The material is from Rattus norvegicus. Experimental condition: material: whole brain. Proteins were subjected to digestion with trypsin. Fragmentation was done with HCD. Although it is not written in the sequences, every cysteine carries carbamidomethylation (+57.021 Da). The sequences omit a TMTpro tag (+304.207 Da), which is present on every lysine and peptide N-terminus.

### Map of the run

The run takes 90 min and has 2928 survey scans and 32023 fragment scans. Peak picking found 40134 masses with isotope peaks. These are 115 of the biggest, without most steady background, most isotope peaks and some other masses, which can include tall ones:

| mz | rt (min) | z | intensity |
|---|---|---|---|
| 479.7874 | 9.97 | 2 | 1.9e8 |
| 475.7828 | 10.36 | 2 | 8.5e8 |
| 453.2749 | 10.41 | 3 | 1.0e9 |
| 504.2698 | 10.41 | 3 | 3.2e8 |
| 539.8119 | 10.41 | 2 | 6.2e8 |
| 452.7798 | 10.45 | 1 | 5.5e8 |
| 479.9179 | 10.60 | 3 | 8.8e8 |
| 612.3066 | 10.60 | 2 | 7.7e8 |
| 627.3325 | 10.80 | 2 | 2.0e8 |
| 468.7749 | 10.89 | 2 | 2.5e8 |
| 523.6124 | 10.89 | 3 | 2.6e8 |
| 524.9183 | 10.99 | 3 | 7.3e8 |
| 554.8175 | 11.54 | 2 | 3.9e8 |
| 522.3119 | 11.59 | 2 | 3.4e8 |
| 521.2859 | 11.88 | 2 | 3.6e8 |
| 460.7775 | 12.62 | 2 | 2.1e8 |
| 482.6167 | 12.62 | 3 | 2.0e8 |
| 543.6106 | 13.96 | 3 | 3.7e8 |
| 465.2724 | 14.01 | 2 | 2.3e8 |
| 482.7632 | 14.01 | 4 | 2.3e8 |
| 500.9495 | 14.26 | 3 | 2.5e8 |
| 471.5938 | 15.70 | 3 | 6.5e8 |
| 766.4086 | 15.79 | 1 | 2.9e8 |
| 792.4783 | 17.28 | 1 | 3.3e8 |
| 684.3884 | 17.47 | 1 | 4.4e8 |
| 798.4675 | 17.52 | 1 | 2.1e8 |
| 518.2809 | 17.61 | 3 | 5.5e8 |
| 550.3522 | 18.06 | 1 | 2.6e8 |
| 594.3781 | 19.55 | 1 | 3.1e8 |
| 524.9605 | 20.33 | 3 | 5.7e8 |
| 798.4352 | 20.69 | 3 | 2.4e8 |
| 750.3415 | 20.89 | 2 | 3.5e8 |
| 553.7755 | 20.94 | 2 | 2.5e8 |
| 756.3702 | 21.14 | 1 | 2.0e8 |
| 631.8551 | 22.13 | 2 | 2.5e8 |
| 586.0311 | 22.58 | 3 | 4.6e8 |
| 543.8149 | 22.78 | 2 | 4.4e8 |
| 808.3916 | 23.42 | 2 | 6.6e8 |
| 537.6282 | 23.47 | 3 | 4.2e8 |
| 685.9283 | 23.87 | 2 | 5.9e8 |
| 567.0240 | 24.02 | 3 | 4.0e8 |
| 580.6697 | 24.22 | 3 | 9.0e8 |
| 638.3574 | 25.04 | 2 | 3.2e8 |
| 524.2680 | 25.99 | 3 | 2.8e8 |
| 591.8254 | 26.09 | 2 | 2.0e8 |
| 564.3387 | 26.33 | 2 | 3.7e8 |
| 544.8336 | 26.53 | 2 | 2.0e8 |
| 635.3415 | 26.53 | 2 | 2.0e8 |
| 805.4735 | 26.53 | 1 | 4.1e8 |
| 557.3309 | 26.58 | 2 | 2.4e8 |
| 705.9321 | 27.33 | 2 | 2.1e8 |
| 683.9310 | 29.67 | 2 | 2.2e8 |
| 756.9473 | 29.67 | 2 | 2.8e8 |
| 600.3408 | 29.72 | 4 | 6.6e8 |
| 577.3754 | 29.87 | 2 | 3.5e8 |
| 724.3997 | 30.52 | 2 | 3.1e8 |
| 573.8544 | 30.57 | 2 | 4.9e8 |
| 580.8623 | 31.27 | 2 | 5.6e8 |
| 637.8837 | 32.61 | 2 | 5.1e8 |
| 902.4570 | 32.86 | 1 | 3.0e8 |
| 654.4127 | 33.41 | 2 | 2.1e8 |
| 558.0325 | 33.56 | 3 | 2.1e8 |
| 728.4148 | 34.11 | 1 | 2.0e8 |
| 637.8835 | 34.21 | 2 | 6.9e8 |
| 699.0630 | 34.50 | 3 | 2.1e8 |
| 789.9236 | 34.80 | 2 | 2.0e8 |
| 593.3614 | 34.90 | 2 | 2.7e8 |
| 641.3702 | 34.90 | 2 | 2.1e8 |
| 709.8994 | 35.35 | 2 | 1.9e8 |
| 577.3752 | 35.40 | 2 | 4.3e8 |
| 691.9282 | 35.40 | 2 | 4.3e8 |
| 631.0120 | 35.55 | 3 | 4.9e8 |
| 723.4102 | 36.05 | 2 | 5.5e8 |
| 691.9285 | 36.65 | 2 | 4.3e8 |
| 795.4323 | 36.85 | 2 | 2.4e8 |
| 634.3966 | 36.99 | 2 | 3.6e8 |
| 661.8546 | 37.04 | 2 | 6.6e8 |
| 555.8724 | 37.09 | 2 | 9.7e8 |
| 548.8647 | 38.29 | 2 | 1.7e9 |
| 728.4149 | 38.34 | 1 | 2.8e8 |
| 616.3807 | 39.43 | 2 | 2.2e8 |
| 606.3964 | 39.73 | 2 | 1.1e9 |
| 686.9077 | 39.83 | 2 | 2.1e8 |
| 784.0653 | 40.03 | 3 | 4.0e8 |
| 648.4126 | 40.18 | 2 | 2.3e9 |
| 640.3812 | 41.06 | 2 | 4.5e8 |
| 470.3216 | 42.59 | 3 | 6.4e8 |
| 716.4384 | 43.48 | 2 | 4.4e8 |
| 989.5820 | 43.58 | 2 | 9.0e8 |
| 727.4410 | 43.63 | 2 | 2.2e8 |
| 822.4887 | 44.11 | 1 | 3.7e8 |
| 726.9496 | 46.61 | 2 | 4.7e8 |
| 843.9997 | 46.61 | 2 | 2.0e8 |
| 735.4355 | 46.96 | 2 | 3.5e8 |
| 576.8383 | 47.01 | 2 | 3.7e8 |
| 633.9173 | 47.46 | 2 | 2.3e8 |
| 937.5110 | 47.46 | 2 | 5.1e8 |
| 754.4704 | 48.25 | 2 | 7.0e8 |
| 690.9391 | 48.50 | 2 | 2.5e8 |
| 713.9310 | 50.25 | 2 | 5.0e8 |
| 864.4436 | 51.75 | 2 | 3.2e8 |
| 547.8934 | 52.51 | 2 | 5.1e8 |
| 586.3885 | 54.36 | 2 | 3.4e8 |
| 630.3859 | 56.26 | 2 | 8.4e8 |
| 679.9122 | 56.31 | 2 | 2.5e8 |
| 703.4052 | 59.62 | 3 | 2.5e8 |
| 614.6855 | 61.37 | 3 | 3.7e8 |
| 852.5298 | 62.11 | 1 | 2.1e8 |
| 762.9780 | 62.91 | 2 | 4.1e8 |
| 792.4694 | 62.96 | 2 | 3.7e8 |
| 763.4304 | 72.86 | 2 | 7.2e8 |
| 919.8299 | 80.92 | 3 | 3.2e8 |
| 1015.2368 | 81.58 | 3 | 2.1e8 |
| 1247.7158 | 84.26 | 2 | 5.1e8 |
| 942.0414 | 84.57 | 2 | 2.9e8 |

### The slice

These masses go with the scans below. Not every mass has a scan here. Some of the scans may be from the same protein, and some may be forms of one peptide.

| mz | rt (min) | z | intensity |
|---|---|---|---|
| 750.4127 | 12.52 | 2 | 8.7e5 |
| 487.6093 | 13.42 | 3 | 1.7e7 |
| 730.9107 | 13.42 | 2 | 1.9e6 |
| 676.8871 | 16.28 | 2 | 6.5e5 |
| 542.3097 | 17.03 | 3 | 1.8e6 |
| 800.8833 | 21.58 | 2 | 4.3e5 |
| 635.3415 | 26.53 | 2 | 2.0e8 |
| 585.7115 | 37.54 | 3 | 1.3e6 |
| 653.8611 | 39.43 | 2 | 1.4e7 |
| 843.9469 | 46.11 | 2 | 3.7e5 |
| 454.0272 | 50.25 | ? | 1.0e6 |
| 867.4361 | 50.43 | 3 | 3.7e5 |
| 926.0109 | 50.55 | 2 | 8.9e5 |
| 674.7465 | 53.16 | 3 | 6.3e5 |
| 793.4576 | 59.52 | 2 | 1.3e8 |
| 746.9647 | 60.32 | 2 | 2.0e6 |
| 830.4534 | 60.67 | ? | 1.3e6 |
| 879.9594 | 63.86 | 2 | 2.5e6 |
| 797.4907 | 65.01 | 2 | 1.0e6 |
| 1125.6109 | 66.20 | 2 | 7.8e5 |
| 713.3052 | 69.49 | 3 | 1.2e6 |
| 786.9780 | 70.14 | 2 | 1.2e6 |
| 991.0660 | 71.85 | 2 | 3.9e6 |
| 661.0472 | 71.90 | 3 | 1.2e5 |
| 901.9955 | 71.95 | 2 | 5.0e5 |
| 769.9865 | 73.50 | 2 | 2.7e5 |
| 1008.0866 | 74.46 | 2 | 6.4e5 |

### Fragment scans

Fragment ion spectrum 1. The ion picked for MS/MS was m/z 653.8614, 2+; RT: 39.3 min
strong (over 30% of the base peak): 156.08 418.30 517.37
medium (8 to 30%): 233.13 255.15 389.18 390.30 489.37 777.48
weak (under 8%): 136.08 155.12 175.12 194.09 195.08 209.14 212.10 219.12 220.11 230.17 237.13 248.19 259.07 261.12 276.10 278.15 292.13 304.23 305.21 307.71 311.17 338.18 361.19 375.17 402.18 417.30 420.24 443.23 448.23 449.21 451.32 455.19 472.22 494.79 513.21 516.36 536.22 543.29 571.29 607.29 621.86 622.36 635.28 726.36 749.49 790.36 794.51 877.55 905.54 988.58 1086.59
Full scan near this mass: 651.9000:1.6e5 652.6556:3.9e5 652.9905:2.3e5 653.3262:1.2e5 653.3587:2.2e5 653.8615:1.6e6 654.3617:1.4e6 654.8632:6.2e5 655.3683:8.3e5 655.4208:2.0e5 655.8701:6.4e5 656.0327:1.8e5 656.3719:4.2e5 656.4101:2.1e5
Peak annotations:
y1: 156.08
y2: 255.15
y3: 402.18
y6: 790.36
b1: 418.30
b2: 517.37
b4: 777.48
b5: 905.54
y2-H2O: 237.13
y3-CH4SO: 338.18
y4-NH3: 513.21
y6-CH4SO: 726.36
b6-CH4SO: 988.58
a1: 390.30
a2: 489.37
a4: 749.49
a5: 877.55
p-CH4SO++: 621.86
internal PY-CO: 233.13
internal PY: 261.12
internal QM[Oxidation]: 276.10
internal YQ: 292.13
internal PYQ: 389.18
internal PYQM[Oxidation]: 536.22
internal PYQM[Oxidation]V: 635.28
imm. Y: 136.08
whole tag: 305.21
p-CH4SO++ isotope: 622.36
Rank 1: LVPYQM[Oxidation]VH (0.99)

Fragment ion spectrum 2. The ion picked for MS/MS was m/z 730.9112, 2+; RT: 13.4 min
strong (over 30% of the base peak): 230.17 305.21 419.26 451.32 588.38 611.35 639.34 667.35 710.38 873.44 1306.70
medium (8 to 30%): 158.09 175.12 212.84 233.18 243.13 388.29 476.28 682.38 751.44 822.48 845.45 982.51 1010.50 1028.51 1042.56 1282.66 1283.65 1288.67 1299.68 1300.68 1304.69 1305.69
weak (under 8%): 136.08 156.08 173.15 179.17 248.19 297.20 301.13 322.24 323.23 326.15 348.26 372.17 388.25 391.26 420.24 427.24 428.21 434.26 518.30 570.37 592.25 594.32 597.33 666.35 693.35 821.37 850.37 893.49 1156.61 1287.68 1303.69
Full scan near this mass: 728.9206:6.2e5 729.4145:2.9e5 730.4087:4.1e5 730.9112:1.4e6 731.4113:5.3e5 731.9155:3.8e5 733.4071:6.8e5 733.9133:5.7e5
Peak annotations:
y1: 451.32
y2: 588.38
y3: 751.44
y4: 822.48
y6: 1042.56
b1: 419.26
b2: 476.28
b3: 639.34
b4: 710.38
b5: 873.44
b6: 1010.50
y2-H2O: 570.37
b4-NH3: 693.35
a1: 391.26
a3: 611.35
a4: 682.38
a5: 845.45
a6: 982.51
internal YH: 301.13
internal AYH: 372.17
imm. Y: 136.08
whole tag: 305.21
Rank 1: NGYAYHK (0.99)

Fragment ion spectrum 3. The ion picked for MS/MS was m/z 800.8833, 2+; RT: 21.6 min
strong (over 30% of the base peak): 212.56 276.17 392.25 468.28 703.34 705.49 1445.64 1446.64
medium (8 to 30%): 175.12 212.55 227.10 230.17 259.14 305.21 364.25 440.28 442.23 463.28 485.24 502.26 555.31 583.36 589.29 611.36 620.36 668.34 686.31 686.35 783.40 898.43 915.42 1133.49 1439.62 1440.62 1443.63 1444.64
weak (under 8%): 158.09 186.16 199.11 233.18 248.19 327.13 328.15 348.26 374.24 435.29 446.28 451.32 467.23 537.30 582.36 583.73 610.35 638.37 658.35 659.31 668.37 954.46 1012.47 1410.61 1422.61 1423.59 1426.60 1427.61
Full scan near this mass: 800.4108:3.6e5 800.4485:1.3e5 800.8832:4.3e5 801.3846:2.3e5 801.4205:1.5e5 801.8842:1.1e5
Peak annotations:
y1: 175.12
y2: 276.17
y4: 502.26
y5: 589.29
y6: 703.34
y8: 915.42
y10: 1133.49
b1: 468.28
b2: 555.31
b3: 686.35
b4: 783.40
b5: 898.43
b6: 1012.47
y1-NH3: 158.09
y2-NH3: 259.14
y4-NH3: 485.24
y6-NH3: 686.31
b2-H2O: 537.30
b3-H2O: 668.34
a1: 440.28
a3: 658.35
internal PE-CO: 199.11
internal PE: 227.10
internal PDN: 327.13
internal PET: 328.15
whole tag: 305.21
Rank 1: YSMPDNSPETR (0.99)

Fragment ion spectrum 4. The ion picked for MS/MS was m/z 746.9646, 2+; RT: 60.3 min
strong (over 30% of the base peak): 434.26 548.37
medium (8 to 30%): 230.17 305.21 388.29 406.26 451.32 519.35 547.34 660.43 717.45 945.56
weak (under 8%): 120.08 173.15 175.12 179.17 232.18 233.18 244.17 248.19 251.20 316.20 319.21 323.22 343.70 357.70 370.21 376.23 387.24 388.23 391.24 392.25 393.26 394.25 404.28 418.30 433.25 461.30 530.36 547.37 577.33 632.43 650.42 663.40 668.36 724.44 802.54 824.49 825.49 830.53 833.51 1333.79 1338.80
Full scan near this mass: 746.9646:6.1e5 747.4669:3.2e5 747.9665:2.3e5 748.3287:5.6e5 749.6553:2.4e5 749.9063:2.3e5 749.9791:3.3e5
Peak annotations:
y1: 451.32
y2: 548.37
y3: 663.40
y5: 833.51
b1: 434.26
b2: 547.34
b3: 660.43
b4: 717.45
b5: 830.53
b6: 945.56
y2-H2O: 530.36
a1: 406.26
a2: 519.35
a3: 632.43
a5: 802.54
whole tag: 305.21
Rank 1: EILGLDPK (0.99)

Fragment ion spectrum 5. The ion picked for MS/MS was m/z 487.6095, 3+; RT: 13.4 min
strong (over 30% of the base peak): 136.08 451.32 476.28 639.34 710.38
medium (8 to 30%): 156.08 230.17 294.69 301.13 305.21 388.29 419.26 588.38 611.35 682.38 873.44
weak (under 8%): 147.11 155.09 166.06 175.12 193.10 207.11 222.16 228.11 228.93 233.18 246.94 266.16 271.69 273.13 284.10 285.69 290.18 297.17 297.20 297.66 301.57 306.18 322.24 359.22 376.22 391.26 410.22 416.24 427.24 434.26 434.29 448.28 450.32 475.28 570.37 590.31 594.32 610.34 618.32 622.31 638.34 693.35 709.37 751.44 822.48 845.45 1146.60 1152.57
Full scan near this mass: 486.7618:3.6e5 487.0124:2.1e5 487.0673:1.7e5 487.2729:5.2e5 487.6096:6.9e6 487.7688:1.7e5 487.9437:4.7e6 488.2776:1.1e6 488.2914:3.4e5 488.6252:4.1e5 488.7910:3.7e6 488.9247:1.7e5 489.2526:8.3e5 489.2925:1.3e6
Same neutral mass as scan 2, at another charge and at about the same time. The peaks in common include that scan's b2, b3, b4, b5, y1, y2, y3 and y4.
Peak annotations:
y1: 451.32
y2: 588.38
y2++: 294.69
y3: 751.44
y3++: 376.22
y4: 822.48
b1: 419.26
b2: 476.28
b3: 639.34
b4: 710.38
b5: 873.44
y1-NH3: 434.29
y2-H2O: 570.37
b3-NH3: 622.31
b4-NH3: 693.35
a1: 391.26
a2: 448.28
a3: 611.35
a4: 682.38
a5: 845.45
internal YH-CO: 273.13
internal YH: 301.13
imm. Y: 136.08
whole tag: 305.21
Rank 1: NGYAYHK (0.99)

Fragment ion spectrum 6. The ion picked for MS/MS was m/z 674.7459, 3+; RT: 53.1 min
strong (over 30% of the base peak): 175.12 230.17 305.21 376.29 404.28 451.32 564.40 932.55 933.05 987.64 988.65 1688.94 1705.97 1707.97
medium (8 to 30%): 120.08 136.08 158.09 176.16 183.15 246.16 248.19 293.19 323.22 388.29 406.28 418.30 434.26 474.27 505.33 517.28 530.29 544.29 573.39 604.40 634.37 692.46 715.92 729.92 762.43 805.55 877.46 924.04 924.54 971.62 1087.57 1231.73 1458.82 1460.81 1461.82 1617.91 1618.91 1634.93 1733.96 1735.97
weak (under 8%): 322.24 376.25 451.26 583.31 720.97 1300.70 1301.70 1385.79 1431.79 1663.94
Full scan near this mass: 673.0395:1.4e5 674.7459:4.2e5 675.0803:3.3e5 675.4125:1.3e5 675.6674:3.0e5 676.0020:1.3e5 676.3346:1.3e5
Peak annotations:
y1: 451.32
y2: 564.40
y3: 692.46
y4: 805.55
y7++: 573.39
b1: 404.28
b2: 505.33
b3: 634.37
b4: 762.43
b5: 877.46
b6++: 517.28
b10: 1458.82
b10++: 729.92
b7-NH3: 1087.57
b7-NH3++: 544.29
a1: 376.29
whole tag: 305.21
Rank 1: VTEQDRAILQLK (0.99)

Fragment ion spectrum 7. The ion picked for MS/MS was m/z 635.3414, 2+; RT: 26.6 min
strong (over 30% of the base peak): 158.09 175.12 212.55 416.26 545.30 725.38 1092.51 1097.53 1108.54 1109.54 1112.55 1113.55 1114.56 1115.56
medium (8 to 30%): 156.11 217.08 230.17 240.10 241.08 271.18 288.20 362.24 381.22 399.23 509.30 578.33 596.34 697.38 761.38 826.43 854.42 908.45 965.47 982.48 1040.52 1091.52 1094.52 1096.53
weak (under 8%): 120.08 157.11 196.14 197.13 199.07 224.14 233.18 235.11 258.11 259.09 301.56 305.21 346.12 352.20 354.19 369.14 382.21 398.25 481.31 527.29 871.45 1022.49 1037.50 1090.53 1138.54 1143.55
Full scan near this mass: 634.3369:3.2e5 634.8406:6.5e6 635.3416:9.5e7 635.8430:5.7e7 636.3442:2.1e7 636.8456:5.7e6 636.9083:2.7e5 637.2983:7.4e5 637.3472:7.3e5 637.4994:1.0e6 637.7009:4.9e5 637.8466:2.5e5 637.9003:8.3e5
Peak annotations:
y1: 175.12
y2: 288.20
y3: 416.26
y4: 545.30
y6: 761.38
y7: 908.45
b1: 362.24
b2: 509.30
b3: 596.34
b4: 725.38
b5: 854.42
b6: 982.48
y1-H2O: 157.11
y1-NH3: 158.09
y2-NH3: 271.18
y3-H2O: 398.25
y3-NH3: 399.23
y4-H2O: 527.29
b3-H2O: 578.33
a2: 481.31
a4: 697.38
a5: 826.43
internal SEE: 346.12
imm. F: 120.08
whole tag: 305.21
Rank 1: GFSEEQLR (0.99)

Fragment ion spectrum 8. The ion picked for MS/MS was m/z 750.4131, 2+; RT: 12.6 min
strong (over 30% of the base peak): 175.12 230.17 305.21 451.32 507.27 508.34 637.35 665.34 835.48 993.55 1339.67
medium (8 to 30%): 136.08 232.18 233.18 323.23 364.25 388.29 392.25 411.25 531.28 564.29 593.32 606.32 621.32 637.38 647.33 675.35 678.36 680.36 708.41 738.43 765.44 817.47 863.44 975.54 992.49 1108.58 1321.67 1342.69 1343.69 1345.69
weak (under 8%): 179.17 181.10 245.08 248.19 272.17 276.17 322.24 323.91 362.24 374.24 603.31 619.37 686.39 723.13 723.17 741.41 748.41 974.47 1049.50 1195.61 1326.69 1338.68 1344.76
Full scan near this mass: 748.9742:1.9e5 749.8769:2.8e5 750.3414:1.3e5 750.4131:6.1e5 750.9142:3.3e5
Peak annotations:
y1: 451.32
y2: 508.34
y3: 637.38
y4: 738.43
y5: 835.48
y7: 993.55
y8: 1108.58
b1: 392.25
b2: 507.27
b3: 564.29
b4: 665.34
b6: 863.44
b7: 992.49
b8: 1049.50
y3-H2O: 619.37
y5-H2O: 817.47
y7-H2O: 975.54
b4-H2O: 647.33
b7-H2O: 974.47
a1: 364.25
a4: 637.35
p-H2O++: 741.41
whole tag: 305.21
Rank 1: SDGTPTEGK (0.99)

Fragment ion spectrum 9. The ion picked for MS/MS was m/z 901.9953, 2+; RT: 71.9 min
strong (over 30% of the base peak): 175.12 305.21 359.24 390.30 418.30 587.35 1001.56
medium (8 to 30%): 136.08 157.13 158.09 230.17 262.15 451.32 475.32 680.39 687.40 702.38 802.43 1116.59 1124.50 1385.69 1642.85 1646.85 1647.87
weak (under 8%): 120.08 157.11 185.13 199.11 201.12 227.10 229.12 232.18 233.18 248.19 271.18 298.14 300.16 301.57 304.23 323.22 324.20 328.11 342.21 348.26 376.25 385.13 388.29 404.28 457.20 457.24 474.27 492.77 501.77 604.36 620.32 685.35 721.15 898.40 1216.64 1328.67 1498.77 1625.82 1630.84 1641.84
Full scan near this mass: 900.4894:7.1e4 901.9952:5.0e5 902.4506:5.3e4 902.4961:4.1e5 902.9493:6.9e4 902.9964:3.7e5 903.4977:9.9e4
Peak annotations:
y1: 175.12
y3: 359.24
y4: 474.27
y5: 587.35
y6: 702.38
y9: 1001.56
y10: 1116.59
y12: 1328.67
y13: 1385.69
b1: 418.30
b2: 475.32
b4: 687.40
b5: 802.43
b9: 1216.64
y1-H2O: 157.11
y1-NH3: 158.09
y2-NH3: 271.18
y3-NH3: 342.21
y4-NH3: 457.24
y6-NH3: 685.35
y9-NH3++: 492.77
a1: 390.30
internal AI-CO: 157.13
internal AI: 185.13
internal VT: 201.12
internal DI: 229.12
internal IDA: 300.16
internal PDD: 328.11
internal GPDD: 385.13
whole tag: 305.21
Rank 1: LGPDDVTVDIDAIR (0.99)

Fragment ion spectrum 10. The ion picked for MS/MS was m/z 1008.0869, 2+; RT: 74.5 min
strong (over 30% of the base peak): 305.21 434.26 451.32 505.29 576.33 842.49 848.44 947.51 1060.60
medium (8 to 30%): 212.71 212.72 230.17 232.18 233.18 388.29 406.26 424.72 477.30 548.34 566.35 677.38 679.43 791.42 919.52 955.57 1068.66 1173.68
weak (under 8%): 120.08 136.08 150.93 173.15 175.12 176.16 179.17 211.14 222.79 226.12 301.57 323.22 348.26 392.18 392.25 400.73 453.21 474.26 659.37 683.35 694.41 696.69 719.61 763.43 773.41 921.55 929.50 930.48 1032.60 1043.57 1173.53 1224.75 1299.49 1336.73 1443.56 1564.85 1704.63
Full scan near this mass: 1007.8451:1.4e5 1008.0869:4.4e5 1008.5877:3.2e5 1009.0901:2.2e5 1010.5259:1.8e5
Peak annotations:
y1: 451.32
y2: 566.35
y3: 679.43
y4: 842.49
y5: 955.57
y6: 1068.66
y8: 1224.75
b1: 434.26
b2: 505.29
b3: 576.33
b4: 677.38
b5: 791.42
b6: 848.44
b7: 947.51
b8: 1060.60
b9: 1173.68
b10: 1336.73
b12: 1564.85
b4-H2O: 659.37
b5-H2O: 773.41
b7-H2O: 929.50
b7-NH3: 930.48
b8-NH3: 1043.57
a1: 406.26
a2: 477.30
a3: 548.34
a5: 763.43
a7: 919.52
a8: 1032.60
internal YLD: 392.18
imm. Y: 136.08
whole tag: 305.21
Rank 1: EAATNGVLLYLDK (0.99)

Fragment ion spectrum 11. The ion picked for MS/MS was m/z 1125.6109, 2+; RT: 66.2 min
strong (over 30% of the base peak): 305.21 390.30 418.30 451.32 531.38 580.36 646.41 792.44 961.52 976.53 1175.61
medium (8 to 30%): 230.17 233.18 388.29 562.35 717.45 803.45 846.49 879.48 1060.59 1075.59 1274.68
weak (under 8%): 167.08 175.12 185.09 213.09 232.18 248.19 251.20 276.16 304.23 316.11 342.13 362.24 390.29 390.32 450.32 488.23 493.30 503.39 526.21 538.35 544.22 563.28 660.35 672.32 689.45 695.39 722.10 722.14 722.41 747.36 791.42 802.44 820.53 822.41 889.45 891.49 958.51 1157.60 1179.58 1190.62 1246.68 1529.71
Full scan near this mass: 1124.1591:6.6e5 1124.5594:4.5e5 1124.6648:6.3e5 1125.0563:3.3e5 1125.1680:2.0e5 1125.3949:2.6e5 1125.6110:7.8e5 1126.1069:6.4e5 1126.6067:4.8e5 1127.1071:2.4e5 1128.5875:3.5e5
Peak annotations:
y1: 451.32
y2: 580.36
y3: 695.39
y4: 792.44
y5: 879.48
y6: 976.53
y7: 1075.59
y8: 1190.62
b1: 418.30
b2: 531.38
b3: 646.41
b4: 717.45
b5: 846.49
b6: 961.52
b7: 1060.59
b8: 1175.61
b9: 1274.68
y2-H2O: 562.35
y6-H2O: 958.51
b8-H2O: 1157.60
a1: 390.30
a2: 503.39
a4: 689.45
a9: 1246.68
internal PS-H2O: 167.08
internal PS: 185.09
internal PD: 213.09
internal DAE: 316.11
internal PDE: 342.13
internal PSPDE: 526.21
whole tag: 305.21
Rank 1: LLDAEDVDVPSPDEK (0.90)

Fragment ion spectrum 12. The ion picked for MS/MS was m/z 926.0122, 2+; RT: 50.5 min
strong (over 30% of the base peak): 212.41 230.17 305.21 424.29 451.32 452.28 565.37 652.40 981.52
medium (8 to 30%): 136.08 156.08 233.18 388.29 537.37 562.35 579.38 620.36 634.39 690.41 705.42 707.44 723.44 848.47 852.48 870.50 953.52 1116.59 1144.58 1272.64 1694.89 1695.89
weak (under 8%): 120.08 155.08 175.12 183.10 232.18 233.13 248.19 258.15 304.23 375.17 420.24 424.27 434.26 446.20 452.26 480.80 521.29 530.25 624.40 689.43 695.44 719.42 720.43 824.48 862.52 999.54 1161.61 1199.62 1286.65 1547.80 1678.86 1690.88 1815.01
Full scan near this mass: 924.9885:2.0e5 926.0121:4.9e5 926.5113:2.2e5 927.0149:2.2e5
Peak annotations:
y1: 451.32
y2: 579.38
y3: 707.44
y4: 870.50
y5: 999.54
y7: 1199.62
y8: 1286.65
b1: 452.28
b2: 565.37
b3: 652.40
b4: 723.44
b5: 852.48
b6: 981.52
b7: 1144.58
b8: 1272.64
y2-NH3: 562.35
y3-H2O: 689.43
y3-NH3: 690.41
b3-H2O: 634.39
b4-H2O: 705.42
a1: 424.29
a2: 537.37
a3: 624.40
a4: 695.44
a5: 824.48
a6: 953.52
a7: 1116.59
imm. F: 120.08
imm. Y: 136.08
whole tag: 305.21
Rank 1: FLSAEEYQQK (0.99)

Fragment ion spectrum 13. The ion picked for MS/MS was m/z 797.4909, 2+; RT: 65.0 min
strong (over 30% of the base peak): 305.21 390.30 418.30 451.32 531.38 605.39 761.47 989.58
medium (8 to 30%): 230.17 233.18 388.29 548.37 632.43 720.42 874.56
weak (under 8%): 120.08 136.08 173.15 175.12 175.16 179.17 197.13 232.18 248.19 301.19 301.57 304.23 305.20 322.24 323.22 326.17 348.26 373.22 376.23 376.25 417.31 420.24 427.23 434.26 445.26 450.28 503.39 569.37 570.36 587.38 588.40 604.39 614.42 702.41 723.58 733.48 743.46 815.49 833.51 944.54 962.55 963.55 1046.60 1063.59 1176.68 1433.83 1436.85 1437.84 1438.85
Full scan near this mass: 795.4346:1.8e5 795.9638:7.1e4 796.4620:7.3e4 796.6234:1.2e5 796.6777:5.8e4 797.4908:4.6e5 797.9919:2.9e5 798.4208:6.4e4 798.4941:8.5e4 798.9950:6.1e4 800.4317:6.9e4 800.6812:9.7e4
Peak annotations:
y1: 451.32
y2: 548.37
y3: 605.39
y4: 720.42
y5: 833.51
y6: 962.55
y7: 1063.59
y8: 1176.68
b1: 418.30
b2: 531.38
b3: 632.43
b4: 761.47
b5: 874.56
b6: 989.58
b7: 1046.60
y3-H2O: 587.38
y4-H2O: 702.41
y5-H2O: 815.49
y6-H2O: 944.54
b3-H2O: 614.42
b4-H2O: 743.46
a1: 390.30
a2: 503.39
a4: 733.48
whole tag: 305.21
y6 isotope: 963.55
Rank 1: ILTELDGPK (0.99)

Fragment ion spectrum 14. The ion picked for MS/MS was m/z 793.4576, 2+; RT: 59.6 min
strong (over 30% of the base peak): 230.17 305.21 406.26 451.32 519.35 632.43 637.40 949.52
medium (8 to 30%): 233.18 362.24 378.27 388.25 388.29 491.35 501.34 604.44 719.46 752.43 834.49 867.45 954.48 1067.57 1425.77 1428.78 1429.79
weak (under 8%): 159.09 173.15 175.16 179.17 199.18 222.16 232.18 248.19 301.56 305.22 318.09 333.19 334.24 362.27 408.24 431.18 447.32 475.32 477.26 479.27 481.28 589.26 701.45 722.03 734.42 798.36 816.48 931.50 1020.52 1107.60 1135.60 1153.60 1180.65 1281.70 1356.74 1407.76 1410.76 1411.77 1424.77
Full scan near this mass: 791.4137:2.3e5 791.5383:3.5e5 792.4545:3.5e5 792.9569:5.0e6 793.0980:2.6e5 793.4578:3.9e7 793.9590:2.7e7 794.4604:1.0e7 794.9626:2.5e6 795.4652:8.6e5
Peak annotations:
y1: 451.32
y2: 637.40
y3: 752.43
y4: 867.45
y5: 954.48
y6: 1067.57
y7: 1180.65
b1: 406.26
b2: 519.35
b3: 632.43
b4: 719.46
b5: 834.49
b6: 949.52
b7: 1135.60
y3-H2O: 734.42
b2-H2O: 501.34
b4-H2O: 701.45
b5-H2O: 816.48
b6-H2O: 931.50
a1: 378.27
a2: 491.35
a3: 604.44
a7: 1107.60
internal SDD: 318.09
internal LSDD: 431.18
imm. W: 159.09
whole tag: 305.21
Rank 1: TILSDDWK (0.99)

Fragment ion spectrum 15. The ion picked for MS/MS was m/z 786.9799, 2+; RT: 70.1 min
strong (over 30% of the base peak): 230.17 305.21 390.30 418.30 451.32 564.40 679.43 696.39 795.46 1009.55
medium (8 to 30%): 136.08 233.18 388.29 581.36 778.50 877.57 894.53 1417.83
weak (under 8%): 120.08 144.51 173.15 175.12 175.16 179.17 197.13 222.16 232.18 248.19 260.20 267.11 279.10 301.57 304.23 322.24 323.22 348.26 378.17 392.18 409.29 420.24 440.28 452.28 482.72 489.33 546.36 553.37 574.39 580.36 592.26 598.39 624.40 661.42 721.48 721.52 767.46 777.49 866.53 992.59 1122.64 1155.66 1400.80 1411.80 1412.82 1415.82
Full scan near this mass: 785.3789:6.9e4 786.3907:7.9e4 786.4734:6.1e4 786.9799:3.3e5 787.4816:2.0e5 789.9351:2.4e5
Peak annotations:
y1: 451.32
y2: 564.40
y3: 679.43
y4: 778.50
y5: 877.57
y6: 992.59
y7: 1155.66
b1: 418.30
b2: 581.36
b3: 696.39
b4: 795.46
b5: 894.53
b6: 1009.55
b7: 1122.64
y3-H2O: 661.42
a1: 390.30
a2: 553.37
a4: 767.46
a5: 866.53
internal YD: 279.10
internal YDV: 378.17
imm. Y: 136.08
whole tag: 305.21
Rank 1: LYDVVDIK (0.99)

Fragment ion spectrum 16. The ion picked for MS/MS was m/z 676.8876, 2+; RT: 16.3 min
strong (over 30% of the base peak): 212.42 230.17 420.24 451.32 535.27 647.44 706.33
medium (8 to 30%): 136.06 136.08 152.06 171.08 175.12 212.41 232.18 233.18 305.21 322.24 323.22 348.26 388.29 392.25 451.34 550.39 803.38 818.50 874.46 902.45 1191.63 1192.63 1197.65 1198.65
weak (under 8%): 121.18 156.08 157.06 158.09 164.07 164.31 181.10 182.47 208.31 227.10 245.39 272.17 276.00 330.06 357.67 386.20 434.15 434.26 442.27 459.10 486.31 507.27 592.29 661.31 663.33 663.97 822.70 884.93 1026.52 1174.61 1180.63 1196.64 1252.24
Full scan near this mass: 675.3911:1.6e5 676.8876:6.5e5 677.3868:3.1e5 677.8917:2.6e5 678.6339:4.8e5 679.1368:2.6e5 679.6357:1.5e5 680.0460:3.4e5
Peak annotations:
y1: 451.32
y2: 550.39
y3: 647.44
y5: 818.50
b1: 420.24
b2: 535.27
b3: 592.29
b4: 706.33
b5: 803.38
b6: 902.45
a1: 392.25
a2: 507.27
a6: 874.46
whole tag: 305.21
Rank 1: DDGNPVK (0.99)

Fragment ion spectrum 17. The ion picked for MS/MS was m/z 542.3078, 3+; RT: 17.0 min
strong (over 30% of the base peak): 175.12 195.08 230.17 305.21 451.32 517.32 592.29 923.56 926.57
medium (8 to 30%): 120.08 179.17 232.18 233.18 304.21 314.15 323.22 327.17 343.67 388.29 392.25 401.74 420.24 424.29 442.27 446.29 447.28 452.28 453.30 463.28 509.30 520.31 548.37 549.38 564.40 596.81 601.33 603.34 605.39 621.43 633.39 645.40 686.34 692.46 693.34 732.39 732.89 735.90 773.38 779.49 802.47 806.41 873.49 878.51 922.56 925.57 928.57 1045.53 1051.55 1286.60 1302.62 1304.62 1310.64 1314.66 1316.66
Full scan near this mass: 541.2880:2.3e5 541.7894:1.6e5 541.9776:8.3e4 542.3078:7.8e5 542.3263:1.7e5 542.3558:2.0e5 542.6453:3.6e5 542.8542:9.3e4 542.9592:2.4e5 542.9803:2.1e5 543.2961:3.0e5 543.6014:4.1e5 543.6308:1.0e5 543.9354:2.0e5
Peak annotations:
y1: 451.32
y2++: 304.21
y6++: 517.32
y8++: 603.34
b1: 420.24
b3: 592.29
b4: 693.34
b5: 806.41
y4-NH3: 802.47
y4-NH3++: 401.74
a1: 392.25
whole tag: 305.21
Rank 1: DGDTLPDRK (0.98)

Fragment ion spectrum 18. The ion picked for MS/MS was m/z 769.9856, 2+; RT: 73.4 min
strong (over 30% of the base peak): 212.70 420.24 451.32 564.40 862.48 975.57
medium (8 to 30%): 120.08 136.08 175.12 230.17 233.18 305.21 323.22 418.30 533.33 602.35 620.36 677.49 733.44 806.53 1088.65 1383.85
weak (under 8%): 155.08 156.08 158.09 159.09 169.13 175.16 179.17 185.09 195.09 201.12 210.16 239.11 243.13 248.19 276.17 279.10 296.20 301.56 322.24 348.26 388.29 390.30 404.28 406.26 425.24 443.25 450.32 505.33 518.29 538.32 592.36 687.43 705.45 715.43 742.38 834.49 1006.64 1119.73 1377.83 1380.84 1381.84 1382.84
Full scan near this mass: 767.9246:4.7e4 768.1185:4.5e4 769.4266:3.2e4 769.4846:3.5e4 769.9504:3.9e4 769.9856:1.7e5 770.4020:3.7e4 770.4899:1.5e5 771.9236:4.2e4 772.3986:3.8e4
Peak annotations:
y1: 451.32
y2: 564.40
y3: 677.49
y4: 806.53
y6: 1006.64
y7: 1119.73
b1: 420.24
b2: 533.33
b3: 620.36
b4: 733.44
b5: 862.48
b6: 975.57
b7: 1088.65
b3-H2O: 602.35
b4-H2O: 715.43
a2: 505.33
a3: 592.36
a4: 705.45
a5: 834.49
internal LS: 201.12
internal LE: 243.13
internal LSLE: 443.25
whole tag: 305.21
Rank 1: DLSLELIK (0.99)

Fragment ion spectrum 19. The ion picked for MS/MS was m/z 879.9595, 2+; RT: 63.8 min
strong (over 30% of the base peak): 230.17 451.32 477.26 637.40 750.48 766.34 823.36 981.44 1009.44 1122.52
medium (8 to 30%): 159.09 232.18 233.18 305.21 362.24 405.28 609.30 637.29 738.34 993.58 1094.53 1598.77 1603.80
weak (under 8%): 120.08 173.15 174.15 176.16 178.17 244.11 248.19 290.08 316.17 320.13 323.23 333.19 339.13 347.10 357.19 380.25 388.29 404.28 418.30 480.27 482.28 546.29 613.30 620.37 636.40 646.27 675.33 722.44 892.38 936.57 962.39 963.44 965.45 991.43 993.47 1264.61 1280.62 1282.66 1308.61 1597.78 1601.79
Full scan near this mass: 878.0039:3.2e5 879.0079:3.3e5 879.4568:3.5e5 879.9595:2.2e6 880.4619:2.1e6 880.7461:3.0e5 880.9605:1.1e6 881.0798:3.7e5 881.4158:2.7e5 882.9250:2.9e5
Peak annotations:
y1: 451.32
y2: 637.40
y3: 750.48
y4: 936.57
y5: 993.58
y7: 1282.66
b1: 362.24
b2: 477.26
b3: 637.29
b4: 766.34
b5: 823.36
b6: 1009.44
b7: 1122.52
b8: 1308.61
y2-NH3: 620.37
b6-H2O: 991.43
a3: 609.30
a4: 738.34
a6: 981.44
a7: 1094.53
internal GW: 244.11
internal CE: 290.08
internal CEG: 347.10
internal GWL: 357.19
imm. W: 159.09
whole tag: 305.21
Rank 1: GDCEGWLWK (0.99)

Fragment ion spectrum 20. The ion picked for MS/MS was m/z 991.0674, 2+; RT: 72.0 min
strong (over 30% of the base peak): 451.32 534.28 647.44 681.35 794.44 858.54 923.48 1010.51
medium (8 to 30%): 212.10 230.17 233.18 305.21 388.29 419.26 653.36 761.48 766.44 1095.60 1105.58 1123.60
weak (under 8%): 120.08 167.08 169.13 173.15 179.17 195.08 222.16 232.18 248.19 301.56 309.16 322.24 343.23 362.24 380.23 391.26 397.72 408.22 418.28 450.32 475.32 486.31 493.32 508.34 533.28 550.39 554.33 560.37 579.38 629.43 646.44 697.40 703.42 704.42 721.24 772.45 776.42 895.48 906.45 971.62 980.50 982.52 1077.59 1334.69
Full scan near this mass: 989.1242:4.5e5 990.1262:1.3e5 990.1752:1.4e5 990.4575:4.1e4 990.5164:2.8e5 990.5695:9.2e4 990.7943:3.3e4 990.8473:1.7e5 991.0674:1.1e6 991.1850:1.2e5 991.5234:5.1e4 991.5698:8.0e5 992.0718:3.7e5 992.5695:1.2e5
Peak annotations:
y1: 451.32
y2: 550.39
y3: 647.44
y4: 761.48
y5: 858.54
y6: 971.62
b1: 419.26
b2: 534.28
b3: 681.35
b4: 794.44
b5: 923.48
b6: 1010.51
b7: 1123.60
b9: 1334.69
y3-H2O: 629.43
b4-H2O: 776.42
b5-NH3: 906.45
b7-H2O: 1105.58
a1: 391.26
a3: 653.36
a4: 766.44
a5: 895.48
a6: 982.52
a7: 1095.60
internal PN: 212.10
internal PNP: 309.16
internal PNPV: 408.22
imm. F: 120.08
whole tag: 305.21
Rank 1: NDFIESLPNPVK (0.99)

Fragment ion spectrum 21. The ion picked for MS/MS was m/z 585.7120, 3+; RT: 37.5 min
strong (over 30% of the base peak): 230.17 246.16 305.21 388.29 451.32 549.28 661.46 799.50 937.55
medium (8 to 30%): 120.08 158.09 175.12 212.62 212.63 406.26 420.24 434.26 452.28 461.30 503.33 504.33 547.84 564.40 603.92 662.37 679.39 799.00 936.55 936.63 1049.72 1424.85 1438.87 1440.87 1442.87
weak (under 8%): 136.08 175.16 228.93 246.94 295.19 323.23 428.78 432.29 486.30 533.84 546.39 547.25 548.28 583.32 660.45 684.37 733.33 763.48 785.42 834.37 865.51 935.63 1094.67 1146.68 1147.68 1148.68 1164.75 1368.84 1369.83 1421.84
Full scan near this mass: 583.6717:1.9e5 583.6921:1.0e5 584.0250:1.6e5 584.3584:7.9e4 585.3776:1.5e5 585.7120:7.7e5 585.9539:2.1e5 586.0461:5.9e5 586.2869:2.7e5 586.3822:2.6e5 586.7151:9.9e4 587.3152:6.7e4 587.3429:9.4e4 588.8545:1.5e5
Peak annotations:
y1: 451.32
y2: 564.40
y3: 661.46
y5++: 603.92
b1: 434.26
b2: 549.28
b3: 662.37
b4: 1094.67
b4++: 547.84
y2-H2O: 546.39
a1: 406.26
whole tag: 305.21
Rank 1: EDIKPLK (0.99)

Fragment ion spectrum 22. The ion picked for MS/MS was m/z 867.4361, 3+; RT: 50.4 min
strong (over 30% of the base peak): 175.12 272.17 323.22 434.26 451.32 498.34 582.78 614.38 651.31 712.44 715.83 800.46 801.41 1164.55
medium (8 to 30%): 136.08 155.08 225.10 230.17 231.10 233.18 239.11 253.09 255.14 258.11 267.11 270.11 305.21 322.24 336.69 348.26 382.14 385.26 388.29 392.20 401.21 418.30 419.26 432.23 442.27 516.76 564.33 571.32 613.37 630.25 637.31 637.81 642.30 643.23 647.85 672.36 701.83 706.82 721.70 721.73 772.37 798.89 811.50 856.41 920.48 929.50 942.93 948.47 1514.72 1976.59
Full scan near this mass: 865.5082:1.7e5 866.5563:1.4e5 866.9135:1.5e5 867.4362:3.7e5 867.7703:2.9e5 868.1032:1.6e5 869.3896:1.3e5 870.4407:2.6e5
Peak annotations:
y1: 451.32
y2: 614.38
y3: 800.46
y4: 929.50
b1: 434.26
b2: 571.32
b3: 672.36
b3++: 336.69
b4: 801.41
b4++: 401.21
b5: 948.47
b7: 1164.55
b7++: 582.78
b8++: 651.31
b9++: 715.83
b10++: 772.37
b4-H2O++: 392.20
b8-H2O++: 642.30
b9-H2O++: 706.82
a5: 920.48
internal DH-CO: 225.10
internal TE: 231.10
internal HT: 239.11
internal DH: 253.09
internal QE: 258.11
internal HE: 267.11
internal DHE: 382.14
imm. Y: 136.08
whole tag: 305.21
Rank 1: EHTEFTDHELQEWYK (0.99)

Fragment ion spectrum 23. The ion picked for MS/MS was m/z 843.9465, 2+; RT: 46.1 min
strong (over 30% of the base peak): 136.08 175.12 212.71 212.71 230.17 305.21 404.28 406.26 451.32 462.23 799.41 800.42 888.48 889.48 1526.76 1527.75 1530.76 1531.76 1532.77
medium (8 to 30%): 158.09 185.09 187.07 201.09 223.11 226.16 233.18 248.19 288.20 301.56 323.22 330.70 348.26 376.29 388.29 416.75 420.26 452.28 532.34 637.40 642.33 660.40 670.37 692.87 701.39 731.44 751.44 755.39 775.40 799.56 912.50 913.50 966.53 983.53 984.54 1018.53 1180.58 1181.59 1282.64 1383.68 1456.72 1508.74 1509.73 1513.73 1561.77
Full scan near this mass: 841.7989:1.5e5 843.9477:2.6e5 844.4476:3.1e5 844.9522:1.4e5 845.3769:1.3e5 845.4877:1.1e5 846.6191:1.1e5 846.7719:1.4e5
Peak annotations:
y1: 175.12
y4: 462.23
y7: 775.40
y8: 888.48
y10: 1180.58
b1: 406.26
b3: 670.37
b4: 799.41
b5: 912.50
b6: 983.53
y1-NH3: 158.09
imm. Y: 136.08
whole tag: 305.21
b6 isotope: 984.54
y10 isotope: 1181.59
Rank 1: TTYELALETGER (0.95)

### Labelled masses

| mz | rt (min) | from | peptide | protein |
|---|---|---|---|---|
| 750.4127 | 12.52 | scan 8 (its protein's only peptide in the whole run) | SDGTPTEGK | Thoc5 (rests on one peptide) |
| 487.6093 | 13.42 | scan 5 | NGYAYHK | Cntn1 |
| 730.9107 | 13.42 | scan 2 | NGYAYHK | Cntn1 |
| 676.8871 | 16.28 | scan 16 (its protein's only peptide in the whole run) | DDGNPVK | Jag1 (rests on one peptide) |
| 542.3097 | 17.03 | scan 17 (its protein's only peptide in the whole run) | DGDTLPDRK | Cacna1g (rests on one peptide) |
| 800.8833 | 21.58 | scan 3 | YSMPDNSPETR | Tns1 |
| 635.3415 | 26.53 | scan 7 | GFSEEQLR | Tagln3 |
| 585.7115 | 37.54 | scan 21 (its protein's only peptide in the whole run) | EDIKPLK | Top1 (rests on one peptide) |
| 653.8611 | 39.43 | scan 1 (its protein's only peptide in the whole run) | LVPYQM[Oxidation]VH | Cox5b (rests on one peptide) |
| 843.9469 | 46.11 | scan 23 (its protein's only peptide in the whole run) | TTYELALETGER | Syne2 (rests on one peptide) |
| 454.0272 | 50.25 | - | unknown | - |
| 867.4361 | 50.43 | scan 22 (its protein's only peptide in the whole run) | EHTEFTDHELQEWYK | Hpcal1 (rests on one peptide) |
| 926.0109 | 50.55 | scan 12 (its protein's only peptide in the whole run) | FLSAEEYQQK | Scyl1 (rests on one peptide) |
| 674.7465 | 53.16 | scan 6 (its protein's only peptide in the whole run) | VTEQDRAILQLK | Chmp6 (rests on one peptide) |
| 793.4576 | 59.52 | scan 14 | TILSDDWK | Cntn1 |
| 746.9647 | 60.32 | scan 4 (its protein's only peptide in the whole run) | EILGLDPK | Pofut2 (rests on one peptide) |
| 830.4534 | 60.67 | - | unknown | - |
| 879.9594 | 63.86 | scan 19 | GDCEGWLWK | Cnksr2 |
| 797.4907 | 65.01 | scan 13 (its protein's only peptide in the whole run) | ILTELDGPK | Spag1 (rests on one peptide) |
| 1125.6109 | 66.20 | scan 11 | LLDAEDVDVPSPDEK | Macf1 |
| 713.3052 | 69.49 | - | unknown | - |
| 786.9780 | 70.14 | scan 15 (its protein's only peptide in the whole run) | LYDVVDIK | Gdap2 (rests on one peptide) |
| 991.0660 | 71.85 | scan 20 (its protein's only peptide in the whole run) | NDFIESLPNPVK | Nap1l5 (rests on one peptide) |
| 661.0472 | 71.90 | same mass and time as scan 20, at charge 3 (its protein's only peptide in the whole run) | NDFIESLPNPVK | Nap1l5 (rests on one peptide) |
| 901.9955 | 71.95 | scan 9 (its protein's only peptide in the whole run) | LGPDDVTVDIDAIR | Ube3a (rests on one peptide) |
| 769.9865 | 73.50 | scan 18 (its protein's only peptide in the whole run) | DLSLELIK | Arid4a (rests on one peptide) |
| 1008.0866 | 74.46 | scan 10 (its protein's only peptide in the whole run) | EAATNGVLLYLDK | Cbln4 (rests on one peptide) |

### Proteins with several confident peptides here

- Scans 2, 5 and 14: 2 peptides of Contactin-1 (Cntn1, Q63198). These scans cover residues 367-373 and 645-652 of its 1021 residues.